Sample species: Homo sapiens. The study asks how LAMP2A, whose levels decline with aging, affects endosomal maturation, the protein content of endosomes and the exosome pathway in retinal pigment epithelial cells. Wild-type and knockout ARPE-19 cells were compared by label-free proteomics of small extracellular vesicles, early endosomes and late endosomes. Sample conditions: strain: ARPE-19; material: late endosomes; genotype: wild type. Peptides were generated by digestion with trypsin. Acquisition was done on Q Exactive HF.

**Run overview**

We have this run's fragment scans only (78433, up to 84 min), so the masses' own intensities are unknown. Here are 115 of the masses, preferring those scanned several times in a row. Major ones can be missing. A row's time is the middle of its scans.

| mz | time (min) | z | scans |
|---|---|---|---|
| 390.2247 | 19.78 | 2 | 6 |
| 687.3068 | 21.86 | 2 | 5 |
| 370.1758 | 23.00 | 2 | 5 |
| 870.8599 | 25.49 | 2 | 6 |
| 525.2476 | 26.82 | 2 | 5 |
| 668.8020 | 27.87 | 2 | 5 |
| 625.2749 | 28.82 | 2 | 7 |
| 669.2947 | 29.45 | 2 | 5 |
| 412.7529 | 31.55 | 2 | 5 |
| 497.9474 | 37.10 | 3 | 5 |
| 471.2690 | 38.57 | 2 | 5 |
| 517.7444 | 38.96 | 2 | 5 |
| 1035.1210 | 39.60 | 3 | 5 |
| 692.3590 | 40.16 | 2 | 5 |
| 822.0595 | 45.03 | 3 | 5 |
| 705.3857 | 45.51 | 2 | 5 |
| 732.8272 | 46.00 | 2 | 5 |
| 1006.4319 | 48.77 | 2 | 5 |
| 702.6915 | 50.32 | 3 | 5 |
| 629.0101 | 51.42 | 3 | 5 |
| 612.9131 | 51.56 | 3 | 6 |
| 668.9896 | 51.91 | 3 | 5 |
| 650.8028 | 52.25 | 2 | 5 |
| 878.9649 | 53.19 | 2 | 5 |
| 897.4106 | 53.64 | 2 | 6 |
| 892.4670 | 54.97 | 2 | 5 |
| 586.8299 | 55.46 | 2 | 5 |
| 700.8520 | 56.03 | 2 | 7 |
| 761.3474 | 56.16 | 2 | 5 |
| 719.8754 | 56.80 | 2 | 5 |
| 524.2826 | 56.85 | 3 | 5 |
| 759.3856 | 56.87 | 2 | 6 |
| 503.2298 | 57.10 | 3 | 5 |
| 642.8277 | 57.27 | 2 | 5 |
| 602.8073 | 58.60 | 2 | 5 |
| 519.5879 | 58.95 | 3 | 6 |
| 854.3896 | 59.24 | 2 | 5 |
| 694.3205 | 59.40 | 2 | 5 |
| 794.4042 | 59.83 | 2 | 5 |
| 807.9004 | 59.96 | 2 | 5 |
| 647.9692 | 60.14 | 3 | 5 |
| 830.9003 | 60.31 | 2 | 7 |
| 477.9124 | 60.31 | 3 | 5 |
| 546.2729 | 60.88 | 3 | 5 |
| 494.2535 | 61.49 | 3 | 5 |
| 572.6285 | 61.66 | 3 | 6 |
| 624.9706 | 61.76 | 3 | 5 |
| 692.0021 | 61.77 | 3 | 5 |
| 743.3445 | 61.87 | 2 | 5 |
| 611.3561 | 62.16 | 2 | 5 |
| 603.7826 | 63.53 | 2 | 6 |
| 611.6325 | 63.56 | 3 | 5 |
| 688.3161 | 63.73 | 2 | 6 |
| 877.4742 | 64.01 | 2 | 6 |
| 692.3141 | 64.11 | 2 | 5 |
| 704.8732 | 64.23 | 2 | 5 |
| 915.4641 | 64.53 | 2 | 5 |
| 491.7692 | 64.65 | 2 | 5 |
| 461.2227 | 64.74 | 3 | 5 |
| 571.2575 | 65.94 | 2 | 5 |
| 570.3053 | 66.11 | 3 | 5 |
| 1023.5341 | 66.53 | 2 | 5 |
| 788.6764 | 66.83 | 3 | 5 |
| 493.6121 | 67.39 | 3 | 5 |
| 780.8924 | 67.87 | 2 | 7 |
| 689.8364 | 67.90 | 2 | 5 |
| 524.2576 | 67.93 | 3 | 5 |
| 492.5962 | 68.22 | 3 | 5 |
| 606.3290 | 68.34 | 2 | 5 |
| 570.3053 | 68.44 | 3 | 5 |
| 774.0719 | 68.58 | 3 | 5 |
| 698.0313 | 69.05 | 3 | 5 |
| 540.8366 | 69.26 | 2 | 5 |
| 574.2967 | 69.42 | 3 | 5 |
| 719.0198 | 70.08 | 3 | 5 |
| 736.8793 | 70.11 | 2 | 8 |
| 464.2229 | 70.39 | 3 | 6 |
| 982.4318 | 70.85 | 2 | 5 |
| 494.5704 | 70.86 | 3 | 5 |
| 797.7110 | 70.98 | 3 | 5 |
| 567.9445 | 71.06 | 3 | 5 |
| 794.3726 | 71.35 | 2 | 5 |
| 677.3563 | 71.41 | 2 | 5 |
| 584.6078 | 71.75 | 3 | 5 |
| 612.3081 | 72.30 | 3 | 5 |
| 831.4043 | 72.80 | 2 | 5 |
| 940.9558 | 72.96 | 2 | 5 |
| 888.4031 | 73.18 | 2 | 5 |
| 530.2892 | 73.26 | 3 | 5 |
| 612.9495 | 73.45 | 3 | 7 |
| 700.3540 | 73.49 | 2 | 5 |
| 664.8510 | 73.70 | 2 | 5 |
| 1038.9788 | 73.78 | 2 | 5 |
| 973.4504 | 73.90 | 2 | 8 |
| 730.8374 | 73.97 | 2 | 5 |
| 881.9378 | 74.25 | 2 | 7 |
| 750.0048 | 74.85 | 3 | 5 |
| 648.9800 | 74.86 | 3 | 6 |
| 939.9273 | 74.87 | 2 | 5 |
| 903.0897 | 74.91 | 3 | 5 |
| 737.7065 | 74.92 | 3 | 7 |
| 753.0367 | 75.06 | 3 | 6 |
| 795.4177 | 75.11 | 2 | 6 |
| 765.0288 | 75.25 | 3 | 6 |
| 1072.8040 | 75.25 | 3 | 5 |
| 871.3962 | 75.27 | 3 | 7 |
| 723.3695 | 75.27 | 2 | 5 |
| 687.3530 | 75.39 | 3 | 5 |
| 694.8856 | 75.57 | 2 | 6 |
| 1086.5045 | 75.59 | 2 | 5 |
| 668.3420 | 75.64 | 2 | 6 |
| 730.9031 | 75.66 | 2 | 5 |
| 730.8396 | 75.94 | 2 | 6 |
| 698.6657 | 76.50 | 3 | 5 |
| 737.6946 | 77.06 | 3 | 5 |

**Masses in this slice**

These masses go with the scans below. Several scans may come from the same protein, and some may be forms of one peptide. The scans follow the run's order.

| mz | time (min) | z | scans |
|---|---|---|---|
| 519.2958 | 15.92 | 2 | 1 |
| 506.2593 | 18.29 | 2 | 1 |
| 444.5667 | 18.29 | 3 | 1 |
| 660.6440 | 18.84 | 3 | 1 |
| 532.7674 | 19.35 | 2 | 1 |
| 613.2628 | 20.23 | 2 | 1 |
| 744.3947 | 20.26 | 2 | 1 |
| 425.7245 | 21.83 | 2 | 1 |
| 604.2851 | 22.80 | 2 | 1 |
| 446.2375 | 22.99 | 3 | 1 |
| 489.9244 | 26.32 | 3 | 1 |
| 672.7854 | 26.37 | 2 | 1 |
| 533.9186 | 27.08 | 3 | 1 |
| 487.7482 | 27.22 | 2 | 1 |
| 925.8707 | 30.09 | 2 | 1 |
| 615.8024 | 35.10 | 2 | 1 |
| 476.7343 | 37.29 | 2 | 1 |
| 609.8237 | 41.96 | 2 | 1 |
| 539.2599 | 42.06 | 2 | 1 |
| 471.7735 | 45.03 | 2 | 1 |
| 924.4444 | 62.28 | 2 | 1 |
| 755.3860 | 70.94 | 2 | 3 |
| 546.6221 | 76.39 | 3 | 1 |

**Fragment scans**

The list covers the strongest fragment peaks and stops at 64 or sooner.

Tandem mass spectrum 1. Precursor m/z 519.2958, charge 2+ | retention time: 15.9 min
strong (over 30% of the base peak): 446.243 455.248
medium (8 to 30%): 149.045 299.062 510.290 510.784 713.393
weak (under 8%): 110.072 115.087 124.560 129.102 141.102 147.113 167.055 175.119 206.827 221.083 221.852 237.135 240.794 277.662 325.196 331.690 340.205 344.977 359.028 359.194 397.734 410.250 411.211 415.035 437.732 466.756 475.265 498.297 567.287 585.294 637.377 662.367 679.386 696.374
Fragment annotation: nothing assigned
Plausible peptides: unknown

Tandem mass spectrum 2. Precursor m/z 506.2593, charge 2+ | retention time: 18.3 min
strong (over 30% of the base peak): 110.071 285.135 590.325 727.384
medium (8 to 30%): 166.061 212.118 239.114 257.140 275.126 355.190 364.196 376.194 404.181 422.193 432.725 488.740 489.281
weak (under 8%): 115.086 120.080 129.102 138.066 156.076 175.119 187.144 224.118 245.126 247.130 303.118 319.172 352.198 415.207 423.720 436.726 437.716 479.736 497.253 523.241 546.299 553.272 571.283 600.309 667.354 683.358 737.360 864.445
Fragment annotation: 175.12 [y1+] | 319.17 [y3+] | 376.19 [y4+] | 489.28 [y5+] | 590.33 [y6+] | 727.38 [y7+] | 364.20 [y7++] | 864.45 [y8+] | 432.73 [y8++] | 285.14 [b2+] | 422.19 [b3+] | 523.24 [b4+] | 245.13 [y2-NH3+] | 355.19 [y7-H2O++] | 423.72 [y8-H2O++] | 404.18 [b3-H2O+] | 257.14 [a2+] | 497.25 [precursor-H2O++] | 239.11 [int HT] | 247.13 [int HH-CO] | 275.13 [int HH] | 352.20 [int HTI] | 110.07 [Imm-H] | 120.08 [Imm-F]
Plausible peptides: {"FHHTIGGSR": 0.99}
Protein: Large ribosomal subunit protein eL15 (RPL15, P61313)

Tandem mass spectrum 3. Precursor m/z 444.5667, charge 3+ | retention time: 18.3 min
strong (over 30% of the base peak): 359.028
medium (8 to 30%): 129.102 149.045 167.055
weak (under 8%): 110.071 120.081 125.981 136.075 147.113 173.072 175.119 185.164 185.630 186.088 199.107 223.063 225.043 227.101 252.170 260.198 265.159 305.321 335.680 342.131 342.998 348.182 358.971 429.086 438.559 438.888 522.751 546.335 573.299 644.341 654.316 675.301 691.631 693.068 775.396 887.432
Fragment annotation: nothing assigned
Plausible peptides: no confident match

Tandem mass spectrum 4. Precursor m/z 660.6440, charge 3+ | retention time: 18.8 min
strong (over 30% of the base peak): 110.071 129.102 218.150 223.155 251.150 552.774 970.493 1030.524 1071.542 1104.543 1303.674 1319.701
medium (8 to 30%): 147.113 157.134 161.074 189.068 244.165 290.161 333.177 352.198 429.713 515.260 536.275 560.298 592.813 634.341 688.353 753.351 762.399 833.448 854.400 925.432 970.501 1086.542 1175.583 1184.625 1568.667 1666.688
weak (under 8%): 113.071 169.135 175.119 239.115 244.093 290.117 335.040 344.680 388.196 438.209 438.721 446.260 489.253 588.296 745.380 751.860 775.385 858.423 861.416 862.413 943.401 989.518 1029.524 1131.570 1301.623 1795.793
Fragment annotation: 147.11 [y1+] | 989.52 [y9+] | 1104.54 [y10+] | 552.77 [y10++] | 1175.58 [y11+] | 588.30 [y11++] | 129.10 [y1-H2O+] | 1086.54 [y10-H2O+]
Plausible peptides: {"KGMMIDEADEFVAGPQNK": 0.60, "something unlisted": 0.40}
Protein: Integrator complex subunit 6-like (INTS6L, Q5JSJ4) (or a close relative), if the peptide is right

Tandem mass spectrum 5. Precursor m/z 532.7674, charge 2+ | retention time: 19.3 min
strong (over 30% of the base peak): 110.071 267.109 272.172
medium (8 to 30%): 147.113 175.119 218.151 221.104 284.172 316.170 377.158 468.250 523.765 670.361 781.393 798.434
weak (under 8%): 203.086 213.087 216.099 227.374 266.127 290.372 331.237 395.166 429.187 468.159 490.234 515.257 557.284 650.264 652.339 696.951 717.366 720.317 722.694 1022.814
Fragment annotation: 147.11 [y1+] | 284.17 [y2+] | 557.28 [y4+] | 670.36 [y5+] | 798.43 [y6+] | 468.25 [y7++] | 267.11 [b2+] | 395.17 [b3+] | 781.39 [y6-NH3+] | 377.16 [b3-H2O+] | 490.23 [b4-H2O+] | 650.26 [b5-H2O+] | 523.77 [precursor-H2O++] | 266.13 [int HQ] | 110.07 [Imm-H]
Plausible peptides: {"EHQIC[Carbamidomethyl]IHK": 0.99}
Protein: Autophagy-related protein 9A (ATG9A, Q7Z3C6)

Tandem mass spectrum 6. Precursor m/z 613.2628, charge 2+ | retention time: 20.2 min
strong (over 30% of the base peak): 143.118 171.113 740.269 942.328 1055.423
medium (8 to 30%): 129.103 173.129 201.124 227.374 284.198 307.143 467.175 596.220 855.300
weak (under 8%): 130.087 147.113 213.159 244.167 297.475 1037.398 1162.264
Fragment annotation: 147.11 [y1+] | 307.14 [y2+] | 467.18 [y3+] | 596.22 [y4+] | 740.27 [y6+] | 855.30 [y7+] | 942.33 [y8+] | 1055.42 [y9+] | 171.11 [b2+] | 284.20 [b3+] | 129.10 [y1-H2O+] | 130.09 [y1-NH3+] | 1037.40 [y9-H2O+] | 143.12 [a2+] | 173.13 [int LS-CO] | 201.12 [int LS] | 213.16 [int VL]
Plausible peptides: {"AVLSDGSEC[Carbamidomethyl]C[Carbamidomethyl]K": 0.99}
Protein: Oncostatin-M-specific receptor subunit beta (OSMR, Q99650)

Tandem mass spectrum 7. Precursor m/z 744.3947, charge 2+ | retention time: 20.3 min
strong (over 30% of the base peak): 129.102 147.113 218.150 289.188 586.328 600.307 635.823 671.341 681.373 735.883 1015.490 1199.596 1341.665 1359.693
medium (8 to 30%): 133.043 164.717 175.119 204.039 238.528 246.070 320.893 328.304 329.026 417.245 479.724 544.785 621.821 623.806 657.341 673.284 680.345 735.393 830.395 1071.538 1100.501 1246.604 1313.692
Fragment annotation: 147.11 [y1+] | 218.15 [y2+] | 289.19 [y3+] | 417.25 [y4+] | 1246.60 [y11+] | 623.81 [y11++] | 1359.69 [y12+] | 680.35 [y12++] | 479.72 [b8++] | 1071.54 [b9+] | 1199.60 [b10+] | 600.31 [b10++] | 635.82 [b11++] | 1341.67 [b12+] | 671.34 [b12++] | 129.10 [y1-H2O+] | 735.39 [precursor-H2O++] | 735.88 [precursor-NH3++]
Plausible peptides: {"KLEDDRNSLQAAK": 0.98}
Protein: Transport and Golgi organization protein 1 homolog (MIA3, Q5JRA6)

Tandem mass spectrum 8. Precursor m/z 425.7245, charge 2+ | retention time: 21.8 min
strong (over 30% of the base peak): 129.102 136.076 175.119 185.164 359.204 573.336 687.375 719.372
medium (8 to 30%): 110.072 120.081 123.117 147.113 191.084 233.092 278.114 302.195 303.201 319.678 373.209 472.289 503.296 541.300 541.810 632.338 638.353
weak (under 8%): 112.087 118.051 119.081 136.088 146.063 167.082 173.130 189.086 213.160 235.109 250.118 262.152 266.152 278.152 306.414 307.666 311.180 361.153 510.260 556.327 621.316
Fragment annotation: 175.12 [y1+] | 262.15 [y2+] | 359.20 [y3+] | 472.29 [y4+] | 573.34 [y5+] | 687.38 [y6+] | 278.11 [b2+] | 361.15 [b3-H2O+] | 250.12 [a2+] | 112.09 [Imm-R-NH3] | 136.08 [Imm-Y]
Plausible peptides: {"YNTLPSR": 0.99}
Protein: Formin-like protein 2 (FMNL2, Q96PY5)

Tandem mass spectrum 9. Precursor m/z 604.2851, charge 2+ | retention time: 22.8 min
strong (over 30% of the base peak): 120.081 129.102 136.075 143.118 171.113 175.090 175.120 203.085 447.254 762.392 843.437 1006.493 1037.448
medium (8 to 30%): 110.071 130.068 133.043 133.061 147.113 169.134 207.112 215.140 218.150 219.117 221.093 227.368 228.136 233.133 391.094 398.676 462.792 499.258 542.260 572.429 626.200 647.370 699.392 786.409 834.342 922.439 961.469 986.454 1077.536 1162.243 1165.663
Fragment annotation: 147.11 [y1+] | 218.15 [y2+] | 447.25 [y4+] | 647.37 [y6+] | 762.39 [y7+] | 922.44 [y8+] | 1037.45 [y9+] | 171.11 [b2+] | 129.10 [y1-H2O+] | 143.12 [a2+] | 391.09 [int DC[Carbamidomethyl]D] | 133.04 [Imm-C(cam)]
Plausible peptides: {"GLDC[Carbamidomethyl]DTVTQAK": 0.99}
Protein: Plexin-A1 (PLXNA1, Q9UIW2)

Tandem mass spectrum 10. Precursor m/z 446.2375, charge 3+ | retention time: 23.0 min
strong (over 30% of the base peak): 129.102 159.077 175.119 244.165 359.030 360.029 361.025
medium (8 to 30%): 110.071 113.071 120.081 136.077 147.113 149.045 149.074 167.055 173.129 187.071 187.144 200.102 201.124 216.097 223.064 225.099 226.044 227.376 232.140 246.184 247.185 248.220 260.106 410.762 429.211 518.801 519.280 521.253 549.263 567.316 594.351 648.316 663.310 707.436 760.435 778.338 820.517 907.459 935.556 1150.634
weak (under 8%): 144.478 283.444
Fragment annotation: 147.11 [y1+] | 244.17 [y2+] | 594.35 [y5+] | 707.44 [y6+] | 820.52 [y7+] | 410.76 [y7++] | 935.56 [y8+] | 518.80 [y9++] | 1150.63 [y10+] | 187.07 [b2+] | 129.10 [y1-H2O+] | 567.32 [y10-NH3++] | 159.08 [a2+] | 110.07 [Imm-H]
Plausible peptides: {"DANTDLIGRHPK": 0.99}
Protein: Monocarboxylate transporter 1 (SLC16A1, P53985)

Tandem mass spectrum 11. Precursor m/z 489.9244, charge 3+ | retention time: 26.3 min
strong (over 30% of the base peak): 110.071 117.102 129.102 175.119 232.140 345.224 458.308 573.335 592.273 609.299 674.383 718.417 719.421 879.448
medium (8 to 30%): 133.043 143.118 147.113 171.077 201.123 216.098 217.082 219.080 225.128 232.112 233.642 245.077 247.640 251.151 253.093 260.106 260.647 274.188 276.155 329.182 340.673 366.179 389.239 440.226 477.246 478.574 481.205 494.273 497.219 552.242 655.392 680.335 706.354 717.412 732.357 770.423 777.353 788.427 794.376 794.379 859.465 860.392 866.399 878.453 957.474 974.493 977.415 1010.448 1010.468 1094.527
Fragment annotation: 175.12 [y1+] | 232.14 [y2+] | 345.22 [y3+] | 458.31 [y4+] | 573.34 [y5+] | 674.38 [y6+] | 788.43 [y7+] | 859.47 [y8+] | 974.49 [y9+] | 494.27 [b4+] | 247.64 [b4++] | 609.30 [b5+] | 680.34 [b6+] | 340.67 [b6++] | 794.38 [b7+] | 1010.45 [b9+] | 329.18 [y6-NH3++] | 770.42 [y7-H2O+] | 1094.53 [y10-NH3+] | 477.25 [b4-NH3+] | 592.27 [b5-NH3+] | 777.35 [b7-NH3+] | 497.22 [b9-NH3++] | 216.10 [int NT] | 217.08 [int TD] | 251.15 [int LH] | 253.09 [int HD] | 366.18 [int DLH] | 481.21 [int DLHD] | 110.07 [Imm-H]
Plausible peptides: {"KDLHDANTDLIGR": 0.99}
Protein: Monocarboxylate transporter 1 (SLC16A1, P53985)

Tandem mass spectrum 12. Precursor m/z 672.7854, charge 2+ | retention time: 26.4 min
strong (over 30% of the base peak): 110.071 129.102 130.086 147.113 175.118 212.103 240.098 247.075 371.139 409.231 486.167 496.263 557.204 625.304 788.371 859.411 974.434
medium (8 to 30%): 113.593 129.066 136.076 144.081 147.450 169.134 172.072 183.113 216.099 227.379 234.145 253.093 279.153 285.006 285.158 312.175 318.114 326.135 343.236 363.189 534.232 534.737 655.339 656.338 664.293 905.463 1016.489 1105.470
Fragment annotation: 175.12 [y1+] | 312.18 [y2+] | 409.23 [y3+] | 496.26 [y4+] | 625.30 [y5+] | 788.37 [y6+] | 859.41 [y7+] | 974.43 [y8+] | 1105.47 [y9+] | 240.10 [b2+] | 371.14 [b3+] | 486.17 [b4+] | 557.20 [b5+] | 212.10 [a2+] | 247.08 [int MD] | 318.11 [int MDA] | 110.07 [Imm-H] | 136.08 [Imm-Y]
Plausible peptides: {"[Gln->pyro-Glu]-QQMDAYESPHR": 0.99}
Protein: SH3 domain-binding protein 4 (SH3BP4, Q9P0V3)

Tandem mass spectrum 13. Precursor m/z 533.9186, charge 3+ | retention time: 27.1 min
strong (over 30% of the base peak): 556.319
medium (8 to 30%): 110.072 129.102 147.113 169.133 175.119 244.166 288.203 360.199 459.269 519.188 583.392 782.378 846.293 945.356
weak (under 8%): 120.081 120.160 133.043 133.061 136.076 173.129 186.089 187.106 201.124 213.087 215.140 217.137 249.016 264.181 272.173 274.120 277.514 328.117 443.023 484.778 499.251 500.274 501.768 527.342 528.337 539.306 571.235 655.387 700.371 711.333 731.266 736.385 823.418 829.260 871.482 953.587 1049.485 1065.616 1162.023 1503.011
Fragment annotation: 175.12 [y1+] | 360.20 [y3+] | 459.27 [y4+] | 556.32 [y5+] | 655.39 [y6+] | 519.19 [b4+] | 731.27 [b6+] | 846.29 [b7+] | 945.36 [b8+] | 829.26 [b7-NH3+] | 186.09 [int GQ] | 213.09 [int DP] | 133.04 [Imm-C(cam)]
Plausible peptides: {"DC[Carbamidomethyl]KDPDDVVPVGQR": 0.99}
Protein: Integral membrane protein 2B (ITM2B, Q9Y287)

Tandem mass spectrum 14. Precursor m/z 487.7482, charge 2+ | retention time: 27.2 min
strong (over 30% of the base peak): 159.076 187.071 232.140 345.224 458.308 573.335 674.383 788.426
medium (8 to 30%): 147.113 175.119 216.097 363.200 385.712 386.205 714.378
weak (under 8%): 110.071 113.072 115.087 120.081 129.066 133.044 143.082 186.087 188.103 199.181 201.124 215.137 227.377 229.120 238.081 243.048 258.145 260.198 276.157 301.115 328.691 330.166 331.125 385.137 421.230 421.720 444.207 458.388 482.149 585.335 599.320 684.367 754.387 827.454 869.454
Against scan 10, the neutral mass is about 362.21 Da lighter. Recurring here: scan 10's b2+. Moved by the same mass: scan 10's y5+ to 232.14 (y2+ here), y6+ to 345.22 (y3+ here), y7+ to 458.31 (y4+ here), y8+ to 573.34 (y5+ here), y10+ to 788.43 (y7+ here).
Fragment annotation: 175.12 [y1+] | 232.14 [y2+] | 345.22 [y3+] | 458.31 [y4+] | 573.34 [y5+] | 674.38 [y6+] | 788.43 [y7+] | 187.07 [b2+] | 301.12 [b3+] | 328.69 [y6-H2O++] | 385.71 [y7-H2O++] | 386.21 [y7-NH3++] | 421.23 [y8-H2O++] | 421.72 [y8-NH3++] | 385.14 [b4-NH3+] | 159.08 [a2+] | 186.09 [int AN] | 188.10 [int NT-CO] | 201.12 [int DL-CO] | 216.10 [int NT] | 229.12 [int DL] | 330.17 [int TDL] | 331.13 [int NTD] | 444.21 [int NTDL]
Plausible peptides: {"DANTDLIGR": 0.99}
Protein: Monocarboxylate transporter 1 (SLC16A1, P53985)

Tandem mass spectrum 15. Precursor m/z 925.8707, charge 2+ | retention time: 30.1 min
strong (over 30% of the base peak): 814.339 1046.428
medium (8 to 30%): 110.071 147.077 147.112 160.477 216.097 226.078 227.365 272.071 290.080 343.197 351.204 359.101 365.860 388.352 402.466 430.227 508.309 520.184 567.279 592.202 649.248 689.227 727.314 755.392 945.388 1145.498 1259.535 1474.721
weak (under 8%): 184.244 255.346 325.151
Fragment annotation: 147.11 [y1+] | 351.20 [y3+] | 567.28 [y5+] | 727.31 [y6+] | 814.34 [y7+] | 945.39 [y8+] | 1046.43 [y9+] | 1145.50 [y10+] | 1259.54 [y11+] | 290.08 [b2+] | 592.20 [b5+] | 272.07 [b2-H2O+] | 359.10 [b3-H2O+] | 689.23 [b6-NH3+] | 216.10 [int SQ]
Plausible peptides: {"EC[Carbamidomethyl]SSQNVTMSC[Carbamidomethyl]SEGFK": 0.99}
Protein: Lysosomal proton-coupled steroid conjugate and bile acid symporter SLC46A3 (SLC46A3, Q7Z3Q1)

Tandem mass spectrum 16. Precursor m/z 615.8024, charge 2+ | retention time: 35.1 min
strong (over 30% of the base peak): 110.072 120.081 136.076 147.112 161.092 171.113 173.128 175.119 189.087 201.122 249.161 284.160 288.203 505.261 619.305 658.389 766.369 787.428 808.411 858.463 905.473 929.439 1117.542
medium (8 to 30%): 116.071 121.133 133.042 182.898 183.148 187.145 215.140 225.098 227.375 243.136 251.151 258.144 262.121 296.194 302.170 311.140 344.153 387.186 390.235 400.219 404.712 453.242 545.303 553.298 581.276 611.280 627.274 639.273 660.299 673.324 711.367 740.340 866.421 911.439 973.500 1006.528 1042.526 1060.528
Fragment annotation: 147.11 [y1+] | 505.26 [y4+] | 619.31 [y5+] | 766.37 [y6+] | 929.44 [y7+] | 1042.53 [y8+] | 189.09 [b2+] | 302.17 [b3+] | 258.14 [y2-H2O+] | 387.19 [y3-NH3+] | 911.44 [y7-H2O+] | 284.16 [b3-H2O+] | 161.09 [a2+] | 120.08 [Imm-F] | 136.08 [Imm-Y]
Plausible peptides: {"STLYFNTQEK": 0.99}
Protein: GPI alpha-1,2-mannosyltransferase 3 (PIGB, Q92521)

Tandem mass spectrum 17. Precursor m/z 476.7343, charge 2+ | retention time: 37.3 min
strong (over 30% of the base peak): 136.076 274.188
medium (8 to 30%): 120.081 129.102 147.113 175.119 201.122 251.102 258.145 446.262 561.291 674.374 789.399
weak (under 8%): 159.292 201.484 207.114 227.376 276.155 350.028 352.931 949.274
Fragment annotation: 147.11 [y1+] | 276.16 [y2+] | 446.26 [y4+] | 561.29 [y5+] | 674.37 [y6+] | 789.40 [y7+] | 129.10 [y1-H2O+] | 258.15 [y2-H2O+] | 251.10 [a2+] | 136.08 [Imm-Y]
Plausible peptides: {"YDLDGLEK": 0.99}
Protein: Torsin-4A (TOR4A, Q9NXH8)

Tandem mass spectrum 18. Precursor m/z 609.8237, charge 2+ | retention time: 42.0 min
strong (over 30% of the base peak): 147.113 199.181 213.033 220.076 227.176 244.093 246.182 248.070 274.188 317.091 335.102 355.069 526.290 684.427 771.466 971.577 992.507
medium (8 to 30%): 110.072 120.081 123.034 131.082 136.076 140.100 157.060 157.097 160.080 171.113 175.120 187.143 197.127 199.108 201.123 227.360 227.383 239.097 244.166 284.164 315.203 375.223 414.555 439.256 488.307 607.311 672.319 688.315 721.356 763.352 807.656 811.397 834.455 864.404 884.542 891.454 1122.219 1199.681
Fragment annotation: 147.11 [y1+] | 246.18 [y2+] | 375.22 [y3+] | 488.31 [y4+] | 684.43 [y6+] | 771.47 [y7+] | 884.54 [y8+] | 971.58 [y9+] | 248.07 [b2+] | 335.10 [b3+] | 317.09 [b3-H2O+] | 220.08 [a2+] | 439.26 [int PVLE]
Plausible peptides: {"SC[Carbamidomethyl]SISPVLEVK": 0.99}
Protein: SH3 domain-binding protein 4 (SH3BP4, Q9P0V3)

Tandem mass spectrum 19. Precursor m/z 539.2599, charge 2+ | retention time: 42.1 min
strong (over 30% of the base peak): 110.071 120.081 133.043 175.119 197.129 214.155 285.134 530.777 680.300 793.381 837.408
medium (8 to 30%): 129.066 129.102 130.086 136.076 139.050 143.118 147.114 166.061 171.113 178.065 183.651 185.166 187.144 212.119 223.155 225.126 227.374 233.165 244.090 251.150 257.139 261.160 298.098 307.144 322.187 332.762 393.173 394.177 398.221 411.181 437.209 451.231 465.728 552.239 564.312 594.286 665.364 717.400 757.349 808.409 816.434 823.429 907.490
Fragment annotation: 175.12 [y1+] | 437.21 [y3+] | 552.24 [y4+] | 680.30 [y5+] | 793.38 [y6+] | 465.73 [y7++] | 285.13 [b2+] | 398.22 [b3+] | 257.14 [a2+] | 110.07 [Imm-H] | 120.08 [Imm-F]
Plausible peptides: {"FHLQDFDR": 0.99}
Protein: Transmembrane protein 17 (TMEM17, Q86X19)

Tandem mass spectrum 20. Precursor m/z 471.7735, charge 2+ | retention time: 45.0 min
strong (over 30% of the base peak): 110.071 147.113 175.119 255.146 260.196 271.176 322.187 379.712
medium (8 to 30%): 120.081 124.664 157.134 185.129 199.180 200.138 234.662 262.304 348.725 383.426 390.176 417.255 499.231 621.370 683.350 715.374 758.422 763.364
Fragment annotation: 147.11 [y1+] | 260.20 [y2+] | 758.42 [y6+] | 379.71 [y6++] | 185.13 [b2+] | 322.19 [b3+] | 683.35 [b6+] | 157.13 [a2+] | 499.23 [int HVFD] | 110.07 [Imm-H] | 120.08 [Imm-F]
Plausible peptides: {"AIHVFDLK": 0.98}
Protein: Formin-like protein 2 (FMNL2, Q96PY5)

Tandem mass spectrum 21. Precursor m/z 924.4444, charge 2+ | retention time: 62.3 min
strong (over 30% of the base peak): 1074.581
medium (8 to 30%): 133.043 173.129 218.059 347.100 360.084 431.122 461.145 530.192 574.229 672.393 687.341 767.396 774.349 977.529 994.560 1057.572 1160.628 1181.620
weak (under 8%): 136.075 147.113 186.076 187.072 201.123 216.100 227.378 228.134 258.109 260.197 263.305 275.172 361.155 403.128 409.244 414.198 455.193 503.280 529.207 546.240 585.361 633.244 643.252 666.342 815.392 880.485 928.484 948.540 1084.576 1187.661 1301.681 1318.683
Fragment annotation: 147.11 [y1+] | 260.20 [y2+] | 585.36 [y5+] | 672.39 [y6+] | 948.54 [y8+] | 1160.63 [y10+] | 1318.68 [y12+] | 360.08 [b3+] | 431.12 [b4+] | 530.19 [b5+] | 403.13 [a4+] | 228.13 [int AVG] | 136.08 [Imm-Y]
Plausible peptides: {"C[Pyro-carbamidomethyl]DTAVGTPDYISPEVLK": 0.70, "something unlisted": 0.30}
Protein: Rho-associated protein kinase 2 (ROCK2, O75116) (or a close relative), if the peptide is right

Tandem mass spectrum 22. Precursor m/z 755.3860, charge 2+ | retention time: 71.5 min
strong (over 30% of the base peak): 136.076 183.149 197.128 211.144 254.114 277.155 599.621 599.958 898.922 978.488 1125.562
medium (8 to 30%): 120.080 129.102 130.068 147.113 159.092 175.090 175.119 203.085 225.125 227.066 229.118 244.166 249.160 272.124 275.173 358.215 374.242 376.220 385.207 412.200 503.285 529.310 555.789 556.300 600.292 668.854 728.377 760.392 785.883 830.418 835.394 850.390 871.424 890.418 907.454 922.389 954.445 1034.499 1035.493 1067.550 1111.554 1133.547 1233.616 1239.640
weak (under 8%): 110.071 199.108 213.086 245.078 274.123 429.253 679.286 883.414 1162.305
Fragment annotation: 147.11 [y1+] | 275.17 [y2+] | 374.24 [y3+] | 503.29 [y4+] | 760.39 [y6+] | 907.45 [y7+] | 978.49 [y8+] | 1125.56 [y9+] | 272.12 [b3+] | 385.21 [b4+] | 129.10 [y1-H2O+] | 890.42 [y7-NH3+] | 254.11 [b3-H2O+] | 358.22 [int PIF] | 429.25 [int PIFA] | 120.08 [Imm-F]
Plausible peptides: {"SSPIFAFQEEVQK": 0.99}
Protein: Lysosomal proton-coupled steroid conjugate and bile acid symporter SLC46A3 (SLC46A3, Q7Z3Q1)

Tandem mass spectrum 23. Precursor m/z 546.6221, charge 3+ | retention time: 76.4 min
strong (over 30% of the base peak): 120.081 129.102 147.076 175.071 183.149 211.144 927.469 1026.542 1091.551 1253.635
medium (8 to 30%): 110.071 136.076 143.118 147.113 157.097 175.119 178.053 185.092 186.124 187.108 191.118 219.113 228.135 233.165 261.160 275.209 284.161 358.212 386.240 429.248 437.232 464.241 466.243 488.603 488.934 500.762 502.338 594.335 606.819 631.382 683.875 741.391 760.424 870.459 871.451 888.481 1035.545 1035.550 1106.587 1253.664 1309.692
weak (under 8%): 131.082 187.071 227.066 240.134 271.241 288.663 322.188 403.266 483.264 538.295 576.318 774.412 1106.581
Compared with scan 22, this peptide measures about 128.09 Da heavier. Shared peaks include scan 22's y1+. Shifted by that mass: scan 22's y2+ to 403.27 (y3+ here), y3+ to 502.34 (y4+ here), y4+ to 631.38 (y5+ here), y6+ to 888.48 (y7+ here), y7+ to 1035.55 (y8+ here).
Fragment annotation: 147.11 [y1+] | 275.21 [y2+] | 403.27 [y3+] | 502.34 [y4+] | 631.38 [y5+] | 760.42 [y6+] | 888.48 [y7+] | 1035.55 [y8+] | 1106.58 [y9+] | 1253.66 [y10+] | 683.88 [y11++] | 488.60 [y12+++] | 175.07 [b2+] | 129.10 [y1-H2O+] | 386.24 [y3-NH3+] | 870.46 [y7-H2O+] | 871.45 [y7-NH3+] | 147.08 [a2+] | 358.21 [int PIF] | 429.25 [int PIFA] | 576.32 [int PIFAF] | 120.08 [Imm-F] | 488.93 [y12+++ isotope]
Plausible peptides: {"SSPIFAFQEEVQKK": 0.99}
Protein: Lysosomal proton-coupled steroid conjugate and bile acid symporter SLC46A3 (SLC46A3, Q7Z3Q1)

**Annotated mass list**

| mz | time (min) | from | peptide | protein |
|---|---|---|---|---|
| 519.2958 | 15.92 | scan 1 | unknown | - |
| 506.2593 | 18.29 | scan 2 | FHHTIGGSR | RPL15 |
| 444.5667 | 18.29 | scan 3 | unknown | - |
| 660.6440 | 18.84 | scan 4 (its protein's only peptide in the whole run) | KGMMIDEADEFVAGPQNK (uncertain) | INTS6L (or a close relative), if the peptide is right (rests on one peptide) |
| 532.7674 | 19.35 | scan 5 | EHQIC[Carbamidomethyl]IHK | ATG9A |
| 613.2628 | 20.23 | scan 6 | AVLSDGSEC[Carbamidomethyl]C[Carbamidomethyl]K | OSMR |
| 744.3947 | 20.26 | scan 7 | KLEDDRNSLQAAK | MIA3 |
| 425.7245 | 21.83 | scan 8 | YNTLPSR | FMNL2 |
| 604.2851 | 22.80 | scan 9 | GLDC[Carbamidomethyl]DTVTQAK | PLXNA1 |
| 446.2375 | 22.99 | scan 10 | DANTDLIGRHPK | SLC16A1 |
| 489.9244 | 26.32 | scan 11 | KDLHDANTDLIGR | SLC16A1 |
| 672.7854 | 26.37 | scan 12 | [Gln->pyro-Glu]-QQMDAYESPHR | SH3BP4 |
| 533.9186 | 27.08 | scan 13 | DC[Carbamidomethyl]KDPDDVVPVGQR | ITM2B |
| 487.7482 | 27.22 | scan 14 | DANTDLIGR | SLC16A1 |
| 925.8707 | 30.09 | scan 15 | EC[Carbamidomethyl]SSQNVTMSC[Carbamidomethyl]SEGFK | SLC46A3 |
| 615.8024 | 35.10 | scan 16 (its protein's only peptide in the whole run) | STLYFNTQEK | PIGB (rests on one peptide) |
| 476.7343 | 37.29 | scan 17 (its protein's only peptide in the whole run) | YDLDGLEK | TOR4A (rests on one peptide) |
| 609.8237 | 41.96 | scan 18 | SC[Carbamidomethyl]SISPVLEVK | SH3BP4 |
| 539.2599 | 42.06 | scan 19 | FHLQDFDR | TMEM17 |
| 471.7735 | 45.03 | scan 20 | AIHVFDLK | FMNL2 |
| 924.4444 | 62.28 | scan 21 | C[Pyro-carbamidomethyl]DTAVGTPDYISPEVLK (uncertain) | ROCK2 (or a close relative), if the peptide is right |
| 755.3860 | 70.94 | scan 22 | SSPIFAFQEEVQK | SLC46A3 |
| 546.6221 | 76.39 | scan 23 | SSPIFAFQEEVQKK | SLC46A3 |

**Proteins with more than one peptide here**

- Scans 8 and 20: 2 peptides of Formin-like protein 2 (FMNL2, Q96PY5). These scans cover residues 200-206 and 719-726 of its 1086 residues.
- Scans 10, 11 and 14: 3 peptides of Monocarboxylate transporter 1 (SLC16A1, P53985). These scans cover residues 224-239 of its 500 residues.
- Scans 12 and 18: 2 peptides of SH3 domain-binding protein 4 (SH3BP4, Q9P0V3). These scans cover residues 371-381 and 870-880 of its 963 residues.
- Scans 15, 22 and 23: 3 peptides of Lysosomal proton-coupled steroid conjugate and bile acid symporter SLC46A3 (SLC46A3, Q7Z3Q1). These scans cover residues 55-68 and 224-239 of its 461 residues.